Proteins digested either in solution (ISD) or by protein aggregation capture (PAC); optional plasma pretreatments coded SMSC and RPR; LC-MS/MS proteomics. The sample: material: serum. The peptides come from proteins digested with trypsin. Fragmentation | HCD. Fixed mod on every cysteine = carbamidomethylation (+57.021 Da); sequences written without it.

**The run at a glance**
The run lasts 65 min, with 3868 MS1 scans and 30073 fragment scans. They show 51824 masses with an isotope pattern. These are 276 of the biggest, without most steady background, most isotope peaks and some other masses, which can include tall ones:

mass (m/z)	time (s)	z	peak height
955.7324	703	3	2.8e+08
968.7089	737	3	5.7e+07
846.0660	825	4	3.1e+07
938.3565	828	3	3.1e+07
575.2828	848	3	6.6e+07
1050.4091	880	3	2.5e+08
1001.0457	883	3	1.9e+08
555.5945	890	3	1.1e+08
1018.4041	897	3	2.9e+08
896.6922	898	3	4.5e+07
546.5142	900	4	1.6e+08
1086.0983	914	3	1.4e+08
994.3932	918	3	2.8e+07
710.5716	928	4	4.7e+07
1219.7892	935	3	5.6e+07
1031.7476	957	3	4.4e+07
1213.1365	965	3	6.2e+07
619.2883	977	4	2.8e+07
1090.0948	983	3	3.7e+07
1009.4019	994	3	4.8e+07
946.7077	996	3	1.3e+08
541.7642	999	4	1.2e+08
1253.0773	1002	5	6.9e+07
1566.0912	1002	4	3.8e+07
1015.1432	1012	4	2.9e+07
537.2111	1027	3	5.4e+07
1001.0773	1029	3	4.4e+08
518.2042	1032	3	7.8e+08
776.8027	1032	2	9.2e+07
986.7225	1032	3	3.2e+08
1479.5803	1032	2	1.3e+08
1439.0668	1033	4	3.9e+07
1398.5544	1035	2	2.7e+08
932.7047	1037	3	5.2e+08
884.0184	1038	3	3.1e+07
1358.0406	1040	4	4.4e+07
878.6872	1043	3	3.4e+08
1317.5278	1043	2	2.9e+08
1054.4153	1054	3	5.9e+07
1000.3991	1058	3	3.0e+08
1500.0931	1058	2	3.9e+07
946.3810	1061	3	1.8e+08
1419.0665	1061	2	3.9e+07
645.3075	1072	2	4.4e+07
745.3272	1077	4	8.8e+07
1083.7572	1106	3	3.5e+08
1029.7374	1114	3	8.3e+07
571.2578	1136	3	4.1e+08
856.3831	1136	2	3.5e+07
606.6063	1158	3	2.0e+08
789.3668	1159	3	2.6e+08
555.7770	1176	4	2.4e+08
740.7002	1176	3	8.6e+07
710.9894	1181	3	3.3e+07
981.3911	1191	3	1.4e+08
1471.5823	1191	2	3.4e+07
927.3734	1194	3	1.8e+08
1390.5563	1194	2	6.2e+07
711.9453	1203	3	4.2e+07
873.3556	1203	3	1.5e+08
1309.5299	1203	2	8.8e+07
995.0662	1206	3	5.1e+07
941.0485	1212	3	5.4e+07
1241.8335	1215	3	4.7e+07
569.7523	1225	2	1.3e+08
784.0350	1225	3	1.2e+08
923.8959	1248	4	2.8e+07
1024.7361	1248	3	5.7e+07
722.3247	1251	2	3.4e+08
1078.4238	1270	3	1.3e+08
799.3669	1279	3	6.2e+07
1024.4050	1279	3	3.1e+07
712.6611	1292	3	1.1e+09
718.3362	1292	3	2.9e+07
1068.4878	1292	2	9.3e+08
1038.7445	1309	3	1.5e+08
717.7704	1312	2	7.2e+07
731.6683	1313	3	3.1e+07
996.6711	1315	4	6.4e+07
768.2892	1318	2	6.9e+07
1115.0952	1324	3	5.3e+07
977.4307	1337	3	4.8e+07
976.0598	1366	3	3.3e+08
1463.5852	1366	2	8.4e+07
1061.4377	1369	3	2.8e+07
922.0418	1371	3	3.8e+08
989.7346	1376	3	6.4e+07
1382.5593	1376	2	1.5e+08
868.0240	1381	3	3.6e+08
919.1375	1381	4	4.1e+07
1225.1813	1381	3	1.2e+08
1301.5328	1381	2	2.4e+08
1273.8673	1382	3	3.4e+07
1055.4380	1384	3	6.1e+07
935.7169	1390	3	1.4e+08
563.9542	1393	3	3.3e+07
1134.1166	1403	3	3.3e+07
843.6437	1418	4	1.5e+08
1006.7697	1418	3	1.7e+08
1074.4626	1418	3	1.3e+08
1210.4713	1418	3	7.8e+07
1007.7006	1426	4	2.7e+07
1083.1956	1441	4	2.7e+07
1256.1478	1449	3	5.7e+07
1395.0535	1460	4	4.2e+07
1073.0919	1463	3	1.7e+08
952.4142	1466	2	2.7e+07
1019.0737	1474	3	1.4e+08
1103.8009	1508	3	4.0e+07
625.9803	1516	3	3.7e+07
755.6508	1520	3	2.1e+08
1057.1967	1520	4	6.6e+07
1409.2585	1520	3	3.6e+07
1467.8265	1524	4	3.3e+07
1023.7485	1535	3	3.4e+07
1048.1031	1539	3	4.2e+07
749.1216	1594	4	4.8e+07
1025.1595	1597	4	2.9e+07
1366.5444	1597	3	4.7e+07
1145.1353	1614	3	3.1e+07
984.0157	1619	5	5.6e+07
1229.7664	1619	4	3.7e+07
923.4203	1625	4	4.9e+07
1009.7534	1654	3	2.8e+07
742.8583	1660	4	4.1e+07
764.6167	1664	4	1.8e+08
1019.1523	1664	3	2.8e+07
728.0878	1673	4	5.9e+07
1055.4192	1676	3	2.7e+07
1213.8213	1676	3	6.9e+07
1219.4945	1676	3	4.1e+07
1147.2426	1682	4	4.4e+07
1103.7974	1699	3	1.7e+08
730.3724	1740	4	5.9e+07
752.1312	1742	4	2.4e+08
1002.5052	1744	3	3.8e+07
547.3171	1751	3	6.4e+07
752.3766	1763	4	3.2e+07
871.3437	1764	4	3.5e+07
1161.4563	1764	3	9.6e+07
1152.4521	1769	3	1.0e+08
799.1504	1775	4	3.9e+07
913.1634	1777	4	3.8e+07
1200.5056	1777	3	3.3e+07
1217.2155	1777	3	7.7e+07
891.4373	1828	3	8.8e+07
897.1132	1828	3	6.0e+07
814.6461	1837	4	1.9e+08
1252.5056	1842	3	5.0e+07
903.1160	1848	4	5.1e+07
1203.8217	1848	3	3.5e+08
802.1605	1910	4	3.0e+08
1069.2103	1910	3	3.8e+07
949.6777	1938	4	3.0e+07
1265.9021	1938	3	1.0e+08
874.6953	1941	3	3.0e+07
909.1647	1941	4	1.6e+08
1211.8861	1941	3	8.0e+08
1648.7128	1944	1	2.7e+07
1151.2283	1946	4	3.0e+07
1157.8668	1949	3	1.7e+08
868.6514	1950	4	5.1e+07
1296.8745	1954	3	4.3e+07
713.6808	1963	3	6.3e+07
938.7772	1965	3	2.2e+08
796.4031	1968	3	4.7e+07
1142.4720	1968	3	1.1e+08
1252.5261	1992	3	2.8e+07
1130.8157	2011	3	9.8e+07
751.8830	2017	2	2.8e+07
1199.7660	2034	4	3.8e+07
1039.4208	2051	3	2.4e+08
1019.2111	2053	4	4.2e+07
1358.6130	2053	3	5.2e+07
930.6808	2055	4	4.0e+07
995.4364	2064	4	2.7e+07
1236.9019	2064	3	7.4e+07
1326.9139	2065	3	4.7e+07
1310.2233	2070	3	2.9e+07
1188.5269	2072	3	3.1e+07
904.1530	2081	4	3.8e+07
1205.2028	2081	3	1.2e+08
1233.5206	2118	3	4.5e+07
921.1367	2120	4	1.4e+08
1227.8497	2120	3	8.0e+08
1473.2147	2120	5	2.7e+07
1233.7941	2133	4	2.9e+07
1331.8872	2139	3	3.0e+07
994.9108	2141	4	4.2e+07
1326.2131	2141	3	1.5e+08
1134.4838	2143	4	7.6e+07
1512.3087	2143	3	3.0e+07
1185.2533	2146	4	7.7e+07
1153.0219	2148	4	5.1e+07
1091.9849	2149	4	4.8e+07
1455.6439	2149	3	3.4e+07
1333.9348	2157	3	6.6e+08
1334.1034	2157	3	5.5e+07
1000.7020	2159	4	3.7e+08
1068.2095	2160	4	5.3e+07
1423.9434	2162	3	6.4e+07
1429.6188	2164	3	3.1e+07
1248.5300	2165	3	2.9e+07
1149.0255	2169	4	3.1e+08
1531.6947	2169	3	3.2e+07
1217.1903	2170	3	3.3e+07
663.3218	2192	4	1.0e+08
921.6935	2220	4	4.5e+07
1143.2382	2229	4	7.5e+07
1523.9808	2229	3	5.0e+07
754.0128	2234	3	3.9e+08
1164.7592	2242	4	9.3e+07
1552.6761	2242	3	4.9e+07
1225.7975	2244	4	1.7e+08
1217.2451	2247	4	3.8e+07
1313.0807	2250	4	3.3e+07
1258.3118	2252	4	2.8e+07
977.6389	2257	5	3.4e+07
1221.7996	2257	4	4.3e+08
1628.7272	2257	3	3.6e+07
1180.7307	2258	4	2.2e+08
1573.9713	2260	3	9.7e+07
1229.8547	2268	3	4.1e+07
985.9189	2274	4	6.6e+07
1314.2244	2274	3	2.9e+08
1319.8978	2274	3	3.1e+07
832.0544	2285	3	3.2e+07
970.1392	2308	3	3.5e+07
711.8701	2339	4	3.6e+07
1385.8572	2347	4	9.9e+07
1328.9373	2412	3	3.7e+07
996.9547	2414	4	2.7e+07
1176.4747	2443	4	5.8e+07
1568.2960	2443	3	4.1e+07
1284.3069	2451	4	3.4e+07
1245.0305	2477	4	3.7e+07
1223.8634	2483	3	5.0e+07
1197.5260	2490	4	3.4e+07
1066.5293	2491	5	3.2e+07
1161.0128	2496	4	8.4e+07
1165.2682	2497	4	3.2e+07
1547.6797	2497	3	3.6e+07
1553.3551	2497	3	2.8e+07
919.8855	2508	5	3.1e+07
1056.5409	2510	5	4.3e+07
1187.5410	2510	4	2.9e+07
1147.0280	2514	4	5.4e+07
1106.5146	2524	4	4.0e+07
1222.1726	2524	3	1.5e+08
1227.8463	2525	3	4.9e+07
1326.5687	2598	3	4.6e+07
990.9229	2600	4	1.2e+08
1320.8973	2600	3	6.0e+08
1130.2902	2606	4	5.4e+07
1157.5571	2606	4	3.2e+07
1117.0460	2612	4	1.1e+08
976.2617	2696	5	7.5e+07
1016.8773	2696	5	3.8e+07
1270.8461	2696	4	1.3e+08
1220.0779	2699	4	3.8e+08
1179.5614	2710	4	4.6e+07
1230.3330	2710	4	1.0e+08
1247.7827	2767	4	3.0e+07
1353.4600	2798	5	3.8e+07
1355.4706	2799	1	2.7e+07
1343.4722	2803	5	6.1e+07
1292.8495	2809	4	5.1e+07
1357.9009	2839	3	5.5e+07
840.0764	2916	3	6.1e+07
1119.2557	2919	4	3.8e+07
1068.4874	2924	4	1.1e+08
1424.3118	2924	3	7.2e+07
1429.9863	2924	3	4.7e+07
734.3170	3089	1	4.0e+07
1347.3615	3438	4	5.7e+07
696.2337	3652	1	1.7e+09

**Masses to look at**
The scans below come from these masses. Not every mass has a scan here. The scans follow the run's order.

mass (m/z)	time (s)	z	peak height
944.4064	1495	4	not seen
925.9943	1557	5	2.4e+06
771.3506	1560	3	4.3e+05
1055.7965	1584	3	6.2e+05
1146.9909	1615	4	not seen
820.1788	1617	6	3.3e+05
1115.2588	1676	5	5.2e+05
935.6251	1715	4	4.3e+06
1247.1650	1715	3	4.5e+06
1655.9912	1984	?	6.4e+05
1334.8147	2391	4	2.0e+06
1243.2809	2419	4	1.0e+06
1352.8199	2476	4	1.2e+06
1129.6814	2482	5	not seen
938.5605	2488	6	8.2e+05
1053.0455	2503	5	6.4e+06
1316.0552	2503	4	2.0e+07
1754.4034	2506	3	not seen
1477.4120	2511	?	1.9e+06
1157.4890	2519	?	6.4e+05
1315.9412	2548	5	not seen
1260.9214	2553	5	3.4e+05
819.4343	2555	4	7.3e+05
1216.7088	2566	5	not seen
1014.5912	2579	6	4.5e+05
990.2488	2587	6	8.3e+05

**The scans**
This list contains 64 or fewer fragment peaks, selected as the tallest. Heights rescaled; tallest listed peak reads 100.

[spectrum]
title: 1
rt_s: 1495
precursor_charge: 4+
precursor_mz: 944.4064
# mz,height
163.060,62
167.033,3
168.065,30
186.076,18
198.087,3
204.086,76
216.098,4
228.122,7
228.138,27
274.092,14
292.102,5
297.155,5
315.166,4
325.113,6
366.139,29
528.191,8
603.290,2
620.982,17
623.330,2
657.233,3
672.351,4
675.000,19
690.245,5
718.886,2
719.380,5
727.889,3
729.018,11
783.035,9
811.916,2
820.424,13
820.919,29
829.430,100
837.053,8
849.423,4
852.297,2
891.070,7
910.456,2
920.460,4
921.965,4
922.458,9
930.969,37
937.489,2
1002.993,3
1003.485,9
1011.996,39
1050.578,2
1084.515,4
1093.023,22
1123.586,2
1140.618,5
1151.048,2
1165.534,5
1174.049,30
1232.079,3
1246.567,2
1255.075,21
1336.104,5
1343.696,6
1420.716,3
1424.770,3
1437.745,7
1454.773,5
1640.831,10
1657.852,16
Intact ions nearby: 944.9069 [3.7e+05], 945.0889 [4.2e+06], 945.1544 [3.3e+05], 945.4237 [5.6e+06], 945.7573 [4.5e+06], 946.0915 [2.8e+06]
Likeliest peptide: QSVPAHFVALN[+2319.8358]GSK, 90%
Assignments: 168.065 (oxonium HexNAc-2H2O), 186.076 (oxonium HexNAc-H2O), 198.087 (b2-H2O), 204.086 (oxonium HexNAc), 216.098 (b2), 274.092 (oxonium NeuAc-H2O), 292.102 (oxonium NeuAc), 297.155 (b3-H2O), 315.166 (b3), 366.139 (oxonium HexHexNAc), 528.191 (oxonium Hex2HexNAc), 603.290 (b6-NH3), 620.982 (Y2+++), 623.330 (int. PAHFVA), 657.233 (oxonium HexHexNAcNeuAc), 675.000 (Y3+++), 727.889 (Y0++), 729.018 (Y4+++), 783.035 (Y5+++), 829.430 (Y1++), 849.423 (b8-NH3), 920.460 (b9-NH3), 930.969 (Y2++), 937.489 (b9), 1011.996 (Y3++), 1050.578 (b10), 1093.023 (Y4++), 1123.586 (y11-NH3), 1140.618 (y11), 1174.049 (Y5++), 1454.773 (Y0), 1657.852 (Y1)

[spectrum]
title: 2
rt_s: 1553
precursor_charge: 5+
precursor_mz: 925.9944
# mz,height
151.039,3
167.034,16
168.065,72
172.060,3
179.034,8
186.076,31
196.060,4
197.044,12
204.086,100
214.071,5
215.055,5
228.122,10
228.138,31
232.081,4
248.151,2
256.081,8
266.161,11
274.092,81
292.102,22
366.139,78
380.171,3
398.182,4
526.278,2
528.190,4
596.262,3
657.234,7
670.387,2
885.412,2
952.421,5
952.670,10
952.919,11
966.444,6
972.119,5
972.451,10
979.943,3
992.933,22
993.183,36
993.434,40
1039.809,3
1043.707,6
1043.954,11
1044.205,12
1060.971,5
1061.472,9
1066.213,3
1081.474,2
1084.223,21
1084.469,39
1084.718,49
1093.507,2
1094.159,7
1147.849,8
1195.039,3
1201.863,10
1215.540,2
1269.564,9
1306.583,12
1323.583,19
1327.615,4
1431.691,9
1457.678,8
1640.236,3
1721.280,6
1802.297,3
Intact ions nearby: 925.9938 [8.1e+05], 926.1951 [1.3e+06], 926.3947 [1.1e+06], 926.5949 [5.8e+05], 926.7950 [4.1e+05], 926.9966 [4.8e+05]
Likeliest peptide: unknown

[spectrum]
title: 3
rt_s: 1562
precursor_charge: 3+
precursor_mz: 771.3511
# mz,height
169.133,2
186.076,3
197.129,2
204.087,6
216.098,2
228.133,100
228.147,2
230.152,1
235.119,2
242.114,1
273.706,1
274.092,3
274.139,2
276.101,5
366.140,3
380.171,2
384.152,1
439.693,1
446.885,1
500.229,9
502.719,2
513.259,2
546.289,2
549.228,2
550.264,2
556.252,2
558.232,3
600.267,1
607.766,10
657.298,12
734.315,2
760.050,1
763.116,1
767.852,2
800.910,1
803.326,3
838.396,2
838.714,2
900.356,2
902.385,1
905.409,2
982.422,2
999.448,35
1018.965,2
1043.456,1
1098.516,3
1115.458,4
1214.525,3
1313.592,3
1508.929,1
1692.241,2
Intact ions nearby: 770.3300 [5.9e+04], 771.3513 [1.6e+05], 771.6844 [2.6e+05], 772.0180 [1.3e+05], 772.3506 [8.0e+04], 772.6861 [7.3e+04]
Likeliest peptide: HPYTGPSCSQVVPVCRPNPC, 90%
Assignments: 235.119 (b2), 242.114 (int. GPS), 276.101 (y2), 380.171 (b3-H2O), 500.229 (y8++), 513.259 (int. PVCR), 549.228 (b10-H2O++), 556.252 (b5), 558.232 (b10++), 607.766 (b11++), 657.298 (b12++), 803.326 (y6), 900.356 (b8), 982.422 (y8-NH3), 999.448 (y8), 1018.965 (b18++), 1098.516 (y9), 1115.458 (b10), 1214.525 (b11), 1313.592 (b12)

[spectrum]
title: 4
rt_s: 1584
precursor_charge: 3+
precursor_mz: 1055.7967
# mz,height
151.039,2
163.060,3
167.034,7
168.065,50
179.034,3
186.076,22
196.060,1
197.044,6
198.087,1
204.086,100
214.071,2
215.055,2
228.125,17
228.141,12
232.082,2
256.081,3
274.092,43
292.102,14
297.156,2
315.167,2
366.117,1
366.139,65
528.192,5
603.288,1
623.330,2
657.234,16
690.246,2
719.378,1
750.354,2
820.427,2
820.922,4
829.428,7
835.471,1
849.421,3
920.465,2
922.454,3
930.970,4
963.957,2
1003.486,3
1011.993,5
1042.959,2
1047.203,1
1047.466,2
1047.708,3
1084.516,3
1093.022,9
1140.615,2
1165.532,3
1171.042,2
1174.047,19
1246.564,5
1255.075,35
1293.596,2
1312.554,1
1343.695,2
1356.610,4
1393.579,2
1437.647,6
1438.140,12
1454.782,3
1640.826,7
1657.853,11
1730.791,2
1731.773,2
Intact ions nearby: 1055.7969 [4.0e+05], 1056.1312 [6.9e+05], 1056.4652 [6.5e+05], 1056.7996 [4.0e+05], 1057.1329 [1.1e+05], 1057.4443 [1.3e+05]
Likeliest peptide: none found

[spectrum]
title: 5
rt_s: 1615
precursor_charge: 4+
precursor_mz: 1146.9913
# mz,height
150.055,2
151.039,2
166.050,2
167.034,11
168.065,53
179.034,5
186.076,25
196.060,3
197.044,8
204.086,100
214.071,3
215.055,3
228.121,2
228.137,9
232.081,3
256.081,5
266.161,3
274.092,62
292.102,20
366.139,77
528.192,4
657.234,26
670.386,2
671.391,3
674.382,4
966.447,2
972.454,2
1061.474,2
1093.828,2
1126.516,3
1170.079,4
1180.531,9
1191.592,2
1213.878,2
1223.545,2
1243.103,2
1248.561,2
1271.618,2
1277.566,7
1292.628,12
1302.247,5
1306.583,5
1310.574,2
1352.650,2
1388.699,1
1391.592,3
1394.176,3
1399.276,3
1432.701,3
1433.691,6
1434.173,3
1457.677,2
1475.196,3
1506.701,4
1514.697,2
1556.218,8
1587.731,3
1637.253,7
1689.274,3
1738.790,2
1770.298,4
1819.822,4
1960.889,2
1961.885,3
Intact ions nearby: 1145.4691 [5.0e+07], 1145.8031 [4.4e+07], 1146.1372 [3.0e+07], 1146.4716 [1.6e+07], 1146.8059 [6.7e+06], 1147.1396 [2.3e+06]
Likeliest peptide: unidentified

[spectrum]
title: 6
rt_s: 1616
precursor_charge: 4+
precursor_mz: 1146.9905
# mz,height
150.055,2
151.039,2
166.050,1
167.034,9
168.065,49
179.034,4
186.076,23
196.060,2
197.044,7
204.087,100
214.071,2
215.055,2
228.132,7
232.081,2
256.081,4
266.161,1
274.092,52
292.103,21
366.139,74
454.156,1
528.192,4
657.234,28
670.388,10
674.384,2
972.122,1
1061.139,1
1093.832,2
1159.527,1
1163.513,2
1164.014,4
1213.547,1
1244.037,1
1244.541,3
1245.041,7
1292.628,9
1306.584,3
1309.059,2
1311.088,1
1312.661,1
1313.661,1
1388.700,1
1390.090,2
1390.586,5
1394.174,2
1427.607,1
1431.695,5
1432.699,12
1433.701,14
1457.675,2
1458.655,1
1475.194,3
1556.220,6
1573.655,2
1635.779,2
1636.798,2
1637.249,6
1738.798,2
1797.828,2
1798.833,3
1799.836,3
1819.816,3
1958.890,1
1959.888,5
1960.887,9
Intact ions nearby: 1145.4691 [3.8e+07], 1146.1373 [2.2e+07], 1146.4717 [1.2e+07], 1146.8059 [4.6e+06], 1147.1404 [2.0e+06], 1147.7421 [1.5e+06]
Likeliest peptide: no reliable match

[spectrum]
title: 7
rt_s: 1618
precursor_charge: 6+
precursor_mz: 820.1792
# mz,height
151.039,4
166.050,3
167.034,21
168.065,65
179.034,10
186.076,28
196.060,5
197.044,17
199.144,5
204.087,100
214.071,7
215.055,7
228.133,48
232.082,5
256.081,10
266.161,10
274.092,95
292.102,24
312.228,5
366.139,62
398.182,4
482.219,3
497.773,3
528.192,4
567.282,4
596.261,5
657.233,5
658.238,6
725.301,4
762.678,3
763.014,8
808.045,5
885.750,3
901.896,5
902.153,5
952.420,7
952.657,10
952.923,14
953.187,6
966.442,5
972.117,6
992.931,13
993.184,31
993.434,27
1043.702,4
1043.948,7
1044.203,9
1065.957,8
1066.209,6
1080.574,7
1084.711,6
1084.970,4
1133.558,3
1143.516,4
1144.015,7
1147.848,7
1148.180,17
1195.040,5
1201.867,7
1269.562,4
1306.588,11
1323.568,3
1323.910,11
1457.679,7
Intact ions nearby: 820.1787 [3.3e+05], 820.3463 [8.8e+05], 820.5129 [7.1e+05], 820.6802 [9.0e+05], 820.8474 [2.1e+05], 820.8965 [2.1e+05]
Likeliest peptide: YPHKPEINSTTHPGADLQENFCR with an N-glycan of composition HexNAc4Hex5NeuAc2 (+2204.772 Da); the site is not settled, 90%
Assignments: 168.065 (oxonium HexNAc-2H2O), 186.076 (oxonium HexNAc-H2O), 204.087 (oxonium HexNAc), 228.133 (int. IN), 266.161 (int. HK), 274.092 (oxonium NeuAc-H2O), 292.102 (oxonium NeuAc), 366.139 (oxonium HexHexNAc), 398.182 (b3), 482.219 (y3), 528.192 (oxonium Hex2HexNAc), 596.261 (y4), 657.233 (oxonium HexHexNAcNeuAc), 725.301 (y5), 966.442 (y7), 972.117 (Y1+++), 1147.848 (Y4+++), 1148.180 (Y4+++ 13C), 1201.867 (Y5+++), 1306.588 (y11), 1457.679 (Y1++)

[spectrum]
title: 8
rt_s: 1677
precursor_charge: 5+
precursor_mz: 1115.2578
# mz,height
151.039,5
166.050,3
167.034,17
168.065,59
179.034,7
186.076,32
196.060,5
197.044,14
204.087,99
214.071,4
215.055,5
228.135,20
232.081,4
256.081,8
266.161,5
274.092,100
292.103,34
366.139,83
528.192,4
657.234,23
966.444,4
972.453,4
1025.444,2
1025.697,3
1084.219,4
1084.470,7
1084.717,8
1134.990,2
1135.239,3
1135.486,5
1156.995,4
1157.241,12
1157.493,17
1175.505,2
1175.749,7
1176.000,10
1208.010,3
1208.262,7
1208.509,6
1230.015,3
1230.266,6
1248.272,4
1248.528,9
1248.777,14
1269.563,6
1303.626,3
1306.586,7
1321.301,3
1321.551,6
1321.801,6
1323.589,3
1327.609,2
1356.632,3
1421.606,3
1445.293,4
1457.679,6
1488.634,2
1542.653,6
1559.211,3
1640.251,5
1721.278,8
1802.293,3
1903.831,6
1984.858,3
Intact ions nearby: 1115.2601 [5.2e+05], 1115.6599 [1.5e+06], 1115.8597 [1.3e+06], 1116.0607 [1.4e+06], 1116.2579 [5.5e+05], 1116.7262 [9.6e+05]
Likeliest peptide: no peptide assigned

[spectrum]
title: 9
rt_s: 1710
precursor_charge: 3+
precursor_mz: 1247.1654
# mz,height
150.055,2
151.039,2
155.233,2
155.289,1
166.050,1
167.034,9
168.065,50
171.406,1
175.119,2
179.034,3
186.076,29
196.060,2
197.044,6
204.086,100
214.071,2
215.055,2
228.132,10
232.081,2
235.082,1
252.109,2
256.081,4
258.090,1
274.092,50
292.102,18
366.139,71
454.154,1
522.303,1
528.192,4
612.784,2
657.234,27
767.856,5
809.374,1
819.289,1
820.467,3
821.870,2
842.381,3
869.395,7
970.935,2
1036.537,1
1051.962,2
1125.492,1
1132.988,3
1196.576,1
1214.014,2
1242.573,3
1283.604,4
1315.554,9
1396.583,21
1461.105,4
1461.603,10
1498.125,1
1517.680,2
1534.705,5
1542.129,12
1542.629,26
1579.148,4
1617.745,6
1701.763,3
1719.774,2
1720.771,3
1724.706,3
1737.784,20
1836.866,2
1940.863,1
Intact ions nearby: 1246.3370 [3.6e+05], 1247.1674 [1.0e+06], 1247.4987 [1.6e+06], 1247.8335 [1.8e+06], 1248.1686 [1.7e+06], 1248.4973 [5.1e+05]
Likeliest peptide: N[+2204.7724]HSCSEGQISIFR, 90%
Assignments: 168.065 (oxonium HexNAc-2H2O), 175.119 (y1), 186.076 (oxonium HexNAc-H2O), 204.086 (oxonium HexNAc), 235.082 (b2-NH3), 252.109 (b2), 274.092 (oxonium NeuAc-H2O), 292.102 (oxonium NeuAc), 366.139 (oxonium HexHexNAc), 522.303 (y4), 528.192 (oxonium Hex2HexNAc), 657.234 (oxonium HexHexNAcNeuAc), 767.856 (Y0++), 820.467 (y7), 869.395 (Y1++), 970.935 (Y2++), 1036.537 (y9), 1051.962 (Y3++), 1132.988 (Y4++), 1196.576 (y10), 1214.014 (Y5++), 1283.604 (y11), 1534.705 (Y0), 1737.784 (Y1), 1940.863 (Y2)

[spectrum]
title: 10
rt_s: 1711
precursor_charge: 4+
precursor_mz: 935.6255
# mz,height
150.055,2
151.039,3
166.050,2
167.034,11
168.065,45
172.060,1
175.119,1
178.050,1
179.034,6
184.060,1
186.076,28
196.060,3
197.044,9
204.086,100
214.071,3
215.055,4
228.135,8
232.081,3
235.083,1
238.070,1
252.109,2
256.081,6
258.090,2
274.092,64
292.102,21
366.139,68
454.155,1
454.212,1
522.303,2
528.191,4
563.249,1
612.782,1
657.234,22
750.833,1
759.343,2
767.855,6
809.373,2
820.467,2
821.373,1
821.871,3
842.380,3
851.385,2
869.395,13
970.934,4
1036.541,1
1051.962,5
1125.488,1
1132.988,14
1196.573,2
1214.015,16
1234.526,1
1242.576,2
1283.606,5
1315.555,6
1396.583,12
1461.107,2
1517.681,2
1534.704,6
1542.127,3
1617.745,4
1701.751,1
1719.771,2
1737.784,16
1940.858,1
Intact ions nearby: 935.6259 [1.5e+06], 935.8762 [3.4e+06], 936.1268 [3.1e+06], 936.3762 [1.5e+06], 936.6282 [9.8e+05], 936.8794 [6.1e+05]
Likeliest peptide: N[+2204.7724]HSCSEGQISIFR, 90%
Assignments: 168.065 (oxonium HexNAc-2H2O), 175.119 (y1), 186.076 (oxonium HexNAc-H2O), 204.086 (oxonium HexNAc), 235.083 (b2-NH3), 252.109 (b2), 274.092 (oxonium NeuAc-H2O), 292.102 (oxonium NeuAc), 366.139 (oxonium HexHexNAc), 522.303 (y4), 528.191 (oxonium Hex2HexNAc), 657.234 (oxonium HexHexNAcNeuAc), 767.855 (Y0++), 820.467 (y7), 869.395 (Y1++), 970.934 (Y2++), 1036.541 (y9), 1051.962 (Y3++), 1132.988 (Y4++), 1196.573 (y10), 1214.015 (Y5++), 1283.606 (y11), 1534.704 (Y0), 1737.784 (Y1), 1940.858 (Y2)

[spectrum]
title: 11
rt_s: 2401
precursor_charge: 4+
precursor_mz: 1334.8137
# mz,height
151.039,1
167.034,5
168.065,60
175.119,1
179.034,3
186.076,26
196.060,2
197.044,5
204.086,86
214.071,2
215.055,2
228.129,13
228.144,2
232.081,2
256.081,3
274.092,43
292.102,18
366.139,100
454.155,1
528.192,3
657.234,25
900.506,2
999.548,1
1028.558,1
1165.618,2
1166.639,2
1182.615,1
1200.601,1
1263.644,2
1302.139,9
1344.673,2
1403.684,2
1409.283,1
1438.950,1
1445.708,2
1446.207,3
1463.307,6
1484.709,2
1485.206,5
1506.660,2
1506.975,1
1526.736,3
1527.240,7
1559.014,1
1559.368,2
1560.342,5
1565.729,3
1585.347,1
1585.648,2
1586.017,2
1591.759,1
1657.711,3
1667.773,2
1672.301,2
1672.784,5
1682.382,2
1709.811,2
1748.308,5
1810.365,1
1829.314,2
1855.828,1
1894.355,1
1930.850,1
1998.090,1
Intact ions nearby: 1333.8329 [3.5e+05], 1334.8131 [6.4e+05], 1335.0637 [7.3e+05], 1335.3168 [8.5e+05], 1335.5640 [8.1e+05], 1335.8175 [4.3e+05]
Likeliest peptide: FN[+2935.0368]LTETSEAEIHQSFQHLLR as its M+1 isotope, 90%
Assignments: 168.065 (oxonium HexNAc-2H2O), 175.119 (y1), 186.076 (oxonium HexNAc-H2O), 204.086 (oxonium HexNAc), 274.092 (oxonium NeuAc-H2O), 292.102 (oxonium NeuAc), 366.139 (oxonium HexHexNAc), 528.192 (oxonium Hex2HexNAc), 657.234 (oxonium HexHexNAcNeuAc), 900.506 (y7), 1028.558 (y8), 1165.618 (y9), 1200.601 (Y0++), 1302.139 (Y1++), 1403.684 (Y2++), 1484.709 (Y3++), 1485.206 (Y3++ 13C), 1565.729 (Y4++)

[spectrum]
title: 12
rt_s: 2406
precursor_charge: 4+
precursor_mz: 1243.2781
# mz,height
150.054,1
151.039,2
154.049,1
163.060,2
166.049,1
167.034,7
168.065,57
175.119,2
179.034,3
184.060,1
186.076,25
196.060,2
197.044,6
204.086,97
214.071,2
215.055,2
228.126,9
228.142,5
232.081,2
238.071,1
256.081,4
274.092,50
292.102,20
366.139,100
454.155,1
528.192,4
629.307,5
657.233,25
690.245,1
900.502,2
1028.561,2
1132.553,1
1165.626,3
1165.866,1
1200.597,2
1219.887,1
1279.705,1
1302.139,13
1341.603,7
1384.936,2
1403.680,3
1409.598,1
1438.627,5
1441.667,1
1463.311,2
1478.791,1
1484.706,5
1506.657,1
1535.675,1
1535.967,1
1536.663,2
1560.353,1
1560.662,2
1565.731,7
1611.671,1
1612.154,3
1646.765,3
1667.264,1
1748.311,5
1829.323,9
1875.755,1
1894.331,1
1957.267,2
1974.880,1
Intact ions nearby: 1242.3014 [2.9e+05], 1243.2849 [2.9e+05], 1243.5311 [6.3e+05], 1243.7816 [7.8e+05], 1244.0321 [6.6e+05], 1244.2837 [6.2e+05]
Likeliest peptide: FN[+2569.9046]LTETSEAEIHQSFQHLLR, 90%
Assignments: 168.065 (oxonium HexNAc-2H2O), 175.119 (y1), 186.076 (oxonium HexNAc-H2O), 204.086 (oxonium HexNAc), 274.092 (oxonium NeuAc-H2O), 292.102 (oxonium NeuAc), 366.139 (oxonium HexHexNAc), 528.192 (oxonium Hex2HexNAc), 657.233 (oxonium HexHexNAcNeuAc), 900.502 (y7), 1028.561 (y8), 1165.626 (y9), 1200.597 (Y0++), 1302.139 (Y1++), 1403.680 (Y2++), 1478.791 (y12), 1484.706 (Y3++), 1565.731 (Y4++), 1646.765 (Y5++)

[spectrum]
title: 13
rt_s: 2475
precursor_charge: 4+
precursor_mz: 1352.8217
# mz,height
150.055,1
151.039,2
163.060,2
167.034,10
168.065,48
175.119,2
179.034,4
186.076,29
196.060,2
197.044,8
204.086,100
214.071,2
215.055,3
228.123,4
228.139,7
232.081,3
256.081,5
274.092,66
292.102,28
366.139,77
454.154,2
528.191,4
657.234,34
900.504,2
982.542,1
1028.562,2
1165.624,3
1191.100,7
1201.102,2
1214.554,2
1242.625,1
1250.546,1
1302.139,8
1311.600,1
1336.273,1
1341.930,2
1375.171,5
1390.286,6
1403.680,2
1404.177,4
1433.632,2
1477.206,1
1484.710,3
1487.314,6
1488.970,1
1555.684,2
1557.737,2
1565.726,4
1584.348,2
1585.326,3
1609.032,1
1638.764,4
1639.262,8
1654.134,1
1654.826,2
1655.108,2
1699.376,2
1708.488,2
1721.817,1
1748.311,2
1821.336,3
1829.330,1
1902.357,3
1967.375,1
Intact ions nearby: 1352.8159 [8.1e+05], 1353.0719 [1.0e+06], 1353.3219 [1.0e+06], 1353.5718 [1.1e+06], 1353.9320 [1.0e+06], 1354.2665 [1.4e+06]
Likeliest peptide: FN[+3007.0580]LTETSEAEIHQSFQHLLR as its M+1 isotope, 90%
Assignments: 168.065 (oxonium HexNAc-2H2O), 175.119 (y1), 186.076 (oxonium HexNAc-H2O), 204.086 (oxonium HexNAc), 274.092 (oxonium NeuAc-H2O), 292.102 (oxonium NeuAc), 366.139 (oxonium HexHexNAc), 528.191 (oxonium Hex2HexNAc), 657.234 (oxonium HexHexNAcNeuAc), 900.504 (y7), 1028.562 (y8), 1165.624 (y9), 1302.139 (Y1++), 1375.171 (Y1+Fuc++), 1403.680 (Y2++), 1404.177 (Y2++ 13C), 1484.710 (Y3++), 1565.726 (Y4++)

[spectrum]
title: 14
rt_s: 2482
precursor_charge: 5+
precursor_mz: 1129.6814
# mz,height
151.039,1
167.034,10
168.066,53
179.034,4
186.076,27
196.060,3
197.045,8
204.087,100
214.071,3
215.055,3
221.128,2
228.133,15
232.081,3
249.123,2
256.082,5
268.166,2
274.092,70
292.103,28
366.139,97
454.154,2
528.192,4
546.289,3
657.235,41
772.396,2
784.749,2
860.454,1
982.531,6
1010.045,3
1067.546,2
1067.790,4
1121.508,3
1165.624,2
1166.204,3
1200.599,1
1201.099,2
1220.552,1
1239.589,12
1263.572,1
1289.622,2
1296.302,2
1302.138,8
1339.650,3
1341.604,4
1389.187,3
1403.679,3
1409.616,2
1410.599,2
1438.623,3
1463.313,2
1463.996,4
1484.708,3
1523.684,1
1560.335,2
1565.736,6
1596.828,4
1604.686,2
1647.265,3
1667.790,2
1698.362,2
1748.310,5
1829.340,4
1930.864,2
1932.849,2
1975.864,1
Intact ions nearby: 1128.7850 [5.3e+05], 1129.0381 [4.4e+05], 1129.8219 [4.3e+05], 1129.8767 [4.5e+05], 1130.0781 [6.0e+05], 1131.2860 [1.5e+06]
Likeliest peptide: unassigned

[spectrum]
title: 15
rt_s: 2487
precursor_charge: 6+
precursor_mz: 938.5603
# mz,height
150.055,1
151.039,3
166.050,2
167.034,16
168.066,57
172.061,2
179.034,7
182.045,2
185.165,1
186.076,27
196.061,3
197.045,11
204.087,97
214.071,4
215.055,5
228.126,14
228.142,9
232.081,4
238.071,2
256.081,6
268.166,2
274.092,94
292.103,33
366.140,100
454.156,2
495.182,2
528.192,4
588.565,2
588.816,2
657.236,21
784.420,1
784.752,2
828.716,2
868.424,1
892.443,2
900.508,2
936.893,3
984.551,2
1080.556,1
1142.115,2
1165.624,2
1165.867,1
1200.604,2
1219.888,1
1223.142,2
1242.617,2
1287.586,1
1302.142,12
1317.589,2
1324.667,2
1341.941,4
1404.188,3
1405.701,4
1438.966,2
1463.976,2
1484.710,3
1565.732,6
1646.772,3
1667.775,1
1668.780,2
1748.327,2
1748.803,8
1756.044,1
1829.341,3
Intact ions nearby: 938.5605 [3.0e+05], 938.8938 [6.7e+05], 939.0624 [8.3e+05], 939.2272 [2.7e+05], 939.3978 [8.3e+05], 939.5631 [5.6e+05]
Likeliest peptide: unassigned

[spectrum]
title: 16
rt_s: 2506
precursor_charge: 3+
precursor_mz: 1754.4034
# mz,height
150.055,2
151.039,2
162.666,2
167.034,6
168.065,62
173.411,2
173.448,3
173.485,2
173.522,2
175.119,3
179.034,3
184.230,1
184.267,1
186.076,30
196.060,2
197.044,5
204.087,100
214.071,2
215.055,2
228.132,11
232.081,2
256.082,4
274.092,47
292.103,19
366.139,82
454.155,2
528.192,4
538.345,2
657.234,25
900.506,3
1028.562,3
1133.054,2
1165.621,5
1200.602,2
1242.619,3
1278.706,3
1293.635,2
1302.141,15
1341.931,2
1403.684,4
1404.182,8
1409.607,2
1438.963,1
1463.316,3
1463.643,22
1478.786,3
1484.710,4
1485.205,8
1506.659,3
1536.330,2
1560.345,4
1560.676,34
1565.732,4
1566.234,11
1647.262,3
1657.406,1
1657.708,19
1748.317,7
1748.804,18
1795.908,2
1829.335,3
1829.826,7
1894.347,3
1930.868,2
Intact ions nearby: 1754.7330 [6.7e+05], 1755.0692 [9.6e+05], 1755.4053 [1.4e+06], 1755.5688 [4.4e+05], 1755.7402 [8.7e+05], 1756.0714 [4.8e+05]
Likeliest peptide: FN[+2861.0001]LTETSEAEIHQSFQHLLR, 90%
Assignments: 168.065 (oxonium HexNAc-2H2O), 175.119 (y1), 186.076 (oxonium HexNAc-H2O), 204.087 (oxonium HexNAc), 228.132 (int. NL), 274.092 (oxonium NeuAc-H2O), 292.103 (oxonium NeuAc), 366.139 (oxonium HexHexNAc), 528.192 (oxonium Hex2HexNAc), 538.345 (y4), 657.234 (oxonium HexHexNAcNeuAc), 900.506 (y7), 1028.562 (y8), 1165.621 (y9), 1200.602 (Y0++), 1278.706 (y10), 1302.141 (Y1++), 1403.684 (Y2++), 1404.182 (Y2++ 13C), 1478.786 (y12), 1484.710 (Y3++), 1485.205 (Y3++ 13C), 1565.732 (Y4++), 1566.234 (Y4++ 13C), 1795.908 (y15)

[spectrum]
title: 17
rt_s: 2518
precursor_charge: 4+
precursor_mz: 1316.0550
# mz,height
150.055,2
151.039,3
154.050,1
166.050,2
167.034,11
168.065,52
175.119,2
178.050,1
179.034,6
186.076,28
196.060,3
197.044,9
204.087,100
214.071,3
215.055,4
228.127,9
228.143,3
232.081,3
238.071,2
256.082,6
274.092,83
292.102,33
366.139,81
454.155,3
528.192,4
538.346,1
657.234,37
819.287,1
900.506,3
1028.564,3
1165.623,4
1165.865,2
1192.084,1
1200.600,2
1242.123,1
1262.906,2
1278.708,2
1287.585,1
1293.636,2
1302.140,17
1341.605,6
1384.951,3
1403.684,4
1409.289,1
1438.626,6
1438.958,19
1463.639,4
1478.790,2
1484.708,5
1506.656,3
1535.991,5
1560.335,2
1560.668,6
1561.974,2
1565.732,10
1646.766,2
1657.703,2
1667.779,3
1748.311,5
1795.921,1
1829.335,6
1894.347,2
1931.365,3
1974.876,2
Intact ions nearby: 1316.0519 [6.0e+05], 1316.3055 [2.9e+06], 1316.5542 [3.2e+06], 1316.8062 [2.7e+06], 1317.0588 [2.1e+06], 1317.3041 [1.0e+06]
Likeliest peptide: FN[+2861.0001]LTETSEAEIHQSFQHLLR, 90%
Assignments: 168.065 (oxonium HexNAc-2H2O), 175.119 (y1), 186.076 (oxonium HexNAc-H2O), 204.087 (oxonium HexNAc), 274.092 (oxonium NeuAc-H2O), 292.102 (oxonium NeuAc), 366.139 (oxonium HexHexNAc), 528.192 (oxonium Hex2HexNAc), 538.346 (y4), 657.234 (oxonium HexHexNAcNeuAc), 900.506 (y7), 1028.564 (y8), 1165.623 (y9), 1200.600 (Y0++), 1278.708 (y10), 1302.140 (Y1++), 1403.684 (Y2++), 1478.790 (y12), 1484.708 (Y3++), 1565.732 (Y4++), 1646.766 (Y5++), 1795.921 (y15)

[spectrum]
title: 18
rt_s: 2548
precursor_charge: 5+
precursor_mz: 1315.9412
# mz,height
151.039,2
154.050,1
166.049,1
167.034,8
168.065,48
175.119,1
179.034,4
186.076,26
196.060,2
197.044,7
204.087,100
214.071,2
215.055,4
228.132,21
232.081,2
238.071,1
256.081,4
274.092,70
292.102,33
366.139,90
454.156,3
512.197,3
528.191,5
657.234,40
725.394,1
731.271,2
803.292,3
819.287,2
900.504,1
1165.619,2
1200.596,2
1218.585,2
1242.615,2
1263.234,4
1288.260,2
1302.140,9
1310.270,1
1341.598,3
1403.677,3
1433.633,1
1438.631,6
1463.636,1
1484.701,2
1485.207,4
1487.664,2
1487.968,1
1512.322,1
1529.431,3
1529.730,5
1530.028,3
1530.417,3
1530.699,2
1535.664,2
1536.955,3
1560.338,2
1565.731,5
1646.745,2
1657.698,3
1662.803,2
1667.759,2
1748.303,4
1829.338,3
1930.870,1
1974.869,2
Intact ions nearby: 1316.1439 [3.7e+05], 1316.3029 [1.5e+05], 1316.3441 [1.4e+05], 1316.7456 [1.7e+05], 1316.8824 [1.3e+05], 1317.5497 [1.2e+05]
Likeliest peptide: unknown

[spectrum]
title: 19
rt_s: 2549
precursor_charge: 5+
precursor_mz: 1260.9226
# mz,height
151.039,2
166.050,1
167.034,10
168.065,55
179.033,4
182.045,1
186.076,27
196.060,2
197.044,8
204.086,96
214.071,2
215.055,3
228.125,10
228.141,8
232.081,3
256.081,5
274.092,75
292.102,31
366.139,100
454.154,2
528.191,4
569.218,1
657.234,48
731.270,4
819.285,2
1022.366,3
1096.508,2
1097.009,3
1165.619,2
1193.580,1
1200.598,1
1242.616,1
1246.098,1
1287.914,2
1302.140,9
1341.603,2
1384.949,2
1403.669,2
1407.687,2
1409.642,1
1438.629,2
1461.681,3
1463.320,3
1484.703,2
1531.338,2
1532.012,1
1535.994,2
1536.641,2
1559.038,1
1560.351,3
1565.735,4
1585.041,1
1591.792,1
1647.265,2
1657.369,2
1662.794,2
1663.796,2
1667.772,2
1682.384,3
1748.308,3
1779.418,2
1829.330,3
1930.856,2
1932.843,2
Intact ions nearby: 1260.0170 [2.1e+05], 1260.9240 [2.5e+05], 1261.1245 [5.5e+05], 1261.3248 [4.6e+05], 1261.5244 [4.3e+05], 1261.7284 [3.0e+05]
Likeliest peptide: none found

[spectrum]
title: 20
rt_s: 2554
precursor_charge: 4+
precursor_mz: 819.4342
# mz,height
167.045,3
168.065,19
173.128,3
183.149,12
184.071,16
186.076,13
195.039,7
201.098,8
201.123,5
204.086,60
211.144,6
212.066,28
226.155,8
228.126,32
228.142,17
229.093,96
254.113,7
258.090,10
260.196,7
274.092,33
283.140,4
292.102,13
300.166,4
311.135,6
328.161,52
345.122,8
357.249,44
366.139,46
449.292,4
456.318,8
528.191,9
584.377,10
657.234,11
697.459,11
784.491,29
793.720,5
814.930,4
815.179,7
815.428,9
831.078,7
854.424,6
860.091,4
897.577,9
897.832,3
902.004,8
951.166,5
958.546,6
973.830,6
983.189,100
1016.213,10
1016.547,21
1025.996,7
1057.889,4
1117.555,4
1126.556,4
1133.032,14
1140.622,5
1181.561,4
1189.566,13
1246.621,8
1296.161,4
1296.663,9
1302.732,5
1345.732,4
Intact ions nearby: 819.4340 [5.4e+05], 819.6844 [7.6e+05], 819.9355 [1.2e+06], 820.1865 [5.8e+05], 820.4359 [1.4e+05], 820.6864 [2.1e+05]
Likeliest peptide: NNVPCSPKVDFTLSSERDFALLSLQVPLK, 90%
Assignments: 173.128 (int. LS-CO), 183.149 (int. PL-CO), 201.098 (a2), 201.123 (int. LS), 211.144 (int. PL), 212.066 (b2-NH3), 226.155 (int. PK), 229.093 (b2), 258.090 (int. PC), 260.196 (y2), 300.166 (a3), 311.135 (b3-NH3), 328.161 (b3), 345.122 (int. PCS), 357.249 (y3), 449.292 (y8++), 456.318 (y4), 584.377 (y5), 697.459 (y6), 784.491 (y7), 814.930 (prec-H2O++++), 815.179 (prec-NH3++++), 815.428 (prec-NH3++++ 13C), 831.078 (b22+++), 860.091 (b23+++), 897.577 (y8), 902.004 (y16++), 958.546 (y17++), 983.189 (y26+++), 1016.213 (y27+++), 1016.547 (y27+++ 13C), 1133.032 (b20++), 1189.566 (b21++), 1345.732 (y24++)

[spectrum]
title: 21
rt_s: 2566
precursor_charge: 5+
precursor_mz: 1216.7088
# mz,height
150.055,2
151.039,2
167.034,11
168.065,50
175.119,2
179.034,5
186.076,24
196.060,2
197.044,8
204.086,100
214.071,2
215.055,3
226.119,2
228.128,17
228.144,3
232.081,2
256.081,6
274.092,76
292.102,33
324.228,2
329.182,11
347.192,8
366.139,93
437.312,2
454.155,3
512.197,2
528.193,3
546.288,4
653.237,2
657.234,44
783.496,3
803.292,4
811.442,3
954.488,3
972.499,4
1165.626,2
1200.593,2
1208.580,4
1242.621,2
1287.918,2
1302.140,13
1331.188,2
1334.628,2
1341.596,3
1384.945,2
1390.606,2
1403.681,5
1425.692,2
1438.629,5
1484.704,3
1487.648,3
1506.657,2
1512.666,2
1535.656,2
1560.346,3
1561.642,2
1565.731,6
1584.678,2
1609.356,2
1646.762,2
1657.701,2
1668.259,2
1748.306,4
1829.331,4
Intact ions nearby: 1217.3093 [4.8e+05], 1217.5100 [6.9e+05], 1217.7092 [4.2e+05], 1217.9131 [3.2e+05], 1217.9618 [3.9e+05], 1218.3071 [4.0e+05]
Likeliest peptide: no reliable match

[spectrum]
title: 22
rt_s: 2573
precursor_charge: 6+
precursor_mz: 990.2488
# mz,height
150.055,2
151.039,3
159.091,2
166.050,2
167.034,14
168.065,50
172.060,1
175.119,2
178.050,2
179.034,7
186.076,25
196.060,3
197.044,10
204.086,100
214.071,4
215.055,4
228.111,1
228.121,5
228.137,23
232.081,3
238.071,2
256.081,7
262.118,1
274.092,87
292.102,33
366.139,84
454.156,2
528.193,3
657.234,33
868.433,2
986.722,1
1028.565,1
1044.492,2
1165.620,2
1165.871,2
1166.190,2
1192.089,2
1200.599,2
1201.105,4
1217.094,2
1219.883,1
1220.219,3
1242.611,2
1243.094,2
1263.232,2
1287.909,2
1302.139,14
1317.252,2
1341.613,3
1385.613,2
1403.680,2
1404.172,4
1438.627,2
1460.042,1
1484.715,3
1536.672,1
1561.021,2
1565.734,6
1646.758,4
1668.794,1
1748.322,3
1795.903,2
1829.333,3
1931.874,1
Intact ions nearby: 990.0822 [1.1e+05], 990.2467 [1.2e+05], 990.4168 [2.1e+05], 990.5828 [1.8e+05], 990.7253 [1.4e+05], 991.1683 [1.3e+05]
Likeliest peptide: FNLTETSEAEIHQSFQHLLR with an N-glycan of about 3535 Da, composition not settled, taking the precursor as the M+1 isotope peak, 90%
Assignments: 168.065 (oxonium HexNAc-2H2O), 175.119 (y1), 186.076 (oxonium HexNAc-H2O), 204.086 (oxonium HexNAc), 262.118 (b2), 274.092 (oxonium NeuAc-H2O), 292.102 (oxonium NeuAc), 366.139 (oxonium HexHexNAc), 528.193 (oxonium Hex2HexNAc), 657.234 (oxonium HexHexNAcNeuAc), 868.433 (Y1+++), 1028.565 (y8), 1165.620 (y9), 1200.599 (Y0++), 1201.105 (Y0++ 13C), 1302.139 (Y1++), 1403.680 (Y2++), 1404.172 (Y2++ 13C), 1484.715 (Y3++), 1565.734 (Y4++), 1646.758 (Y5++), 1795.903 (y15)

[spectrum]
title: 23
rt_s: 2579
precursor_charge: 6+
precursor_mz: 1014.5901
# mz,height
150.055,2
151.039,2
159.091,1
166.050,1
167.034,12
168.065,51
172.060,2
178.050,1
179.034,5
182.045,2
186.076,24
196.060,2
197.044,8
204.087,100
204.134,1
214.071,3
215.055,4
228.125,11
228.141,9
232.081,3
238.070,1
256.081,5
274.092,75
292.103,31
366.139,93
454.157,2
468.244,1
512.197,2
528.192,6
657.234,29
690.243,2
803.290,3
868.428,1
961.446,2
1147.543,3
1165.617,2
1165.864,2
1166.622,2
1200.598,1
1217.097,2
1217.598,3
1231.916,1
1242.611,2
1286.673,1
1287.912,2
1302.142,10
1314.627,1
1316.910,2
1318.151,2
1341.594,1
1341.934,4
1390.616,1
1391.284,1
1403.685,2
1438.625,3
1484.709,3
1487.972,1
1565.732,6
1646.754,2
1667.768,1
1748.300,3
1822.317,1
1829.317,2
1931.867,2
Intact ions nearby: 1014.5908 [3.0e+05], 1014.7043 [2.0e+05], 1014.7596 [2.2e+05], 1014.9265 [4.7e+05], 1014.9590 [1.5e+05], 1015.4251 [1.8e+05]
Likeliest peptide: unknown

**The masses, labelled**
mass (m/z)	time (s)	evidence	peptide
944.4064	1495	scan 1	QSVPAHFVALN[+2319.8358]GSK
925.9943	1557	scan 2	unlabelled
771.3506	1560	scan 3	HPYTGPSCSQVVPVCRPNPC
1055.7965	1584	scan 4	unlabelled
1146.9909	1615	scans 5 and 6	unlabelled
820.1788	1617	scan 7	YPHKPEINSTTHPGADLQENFCR, carrying an N-glycan of composition HexNAc4Hex5NeuAc2 (+2204.772 Da) at an undetermined site
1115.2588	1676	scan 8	unlabelled
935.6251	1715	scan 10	N[+2204.7724]HSCSEGQISIFR
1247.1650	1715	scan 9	N[+2204.7724]HSCSEGQISIFR
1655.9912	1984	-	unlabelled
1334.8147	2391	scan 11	FN[+2935.0368]LTETSEAEIHQSFQHLLR as its M+1 isotope
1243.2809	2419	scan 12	FN[+2569.9046]LTETSEAEIHQSFQHLLR
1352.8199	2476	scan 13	FN[+3007.0580]LTETSEAEIHQSFQHLLR as its M+1 isotope
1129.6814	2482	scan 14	unlabelled
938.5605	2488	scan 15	unlabelled
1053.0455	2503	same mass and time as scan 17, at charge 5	FN[+2861.0001]LTETSEAEIHQSFQHLLR
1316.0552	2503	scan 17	FN[+2861.0001]LTETSEAEIHQSFQHLLR
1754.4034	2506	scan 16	FN[+2861.0001]LTETSEAEIHQSFQHLLR
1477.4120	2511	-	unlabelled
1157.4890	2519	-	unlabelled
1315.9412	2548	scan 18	unlabelled
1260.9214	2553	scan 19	unlabelled
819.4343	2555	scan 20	NNVPCSPKVDFTLSSERDFALLSLQVPLK
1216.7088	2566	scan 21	unlabelled
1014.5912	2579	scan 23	unlabelled
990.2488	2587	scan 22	FNLTETSEAEIHQSFQHLLR, glycosylated (about 3535 Da of glycan, composition uncertain), taking the precursor as the M+1 isotope peak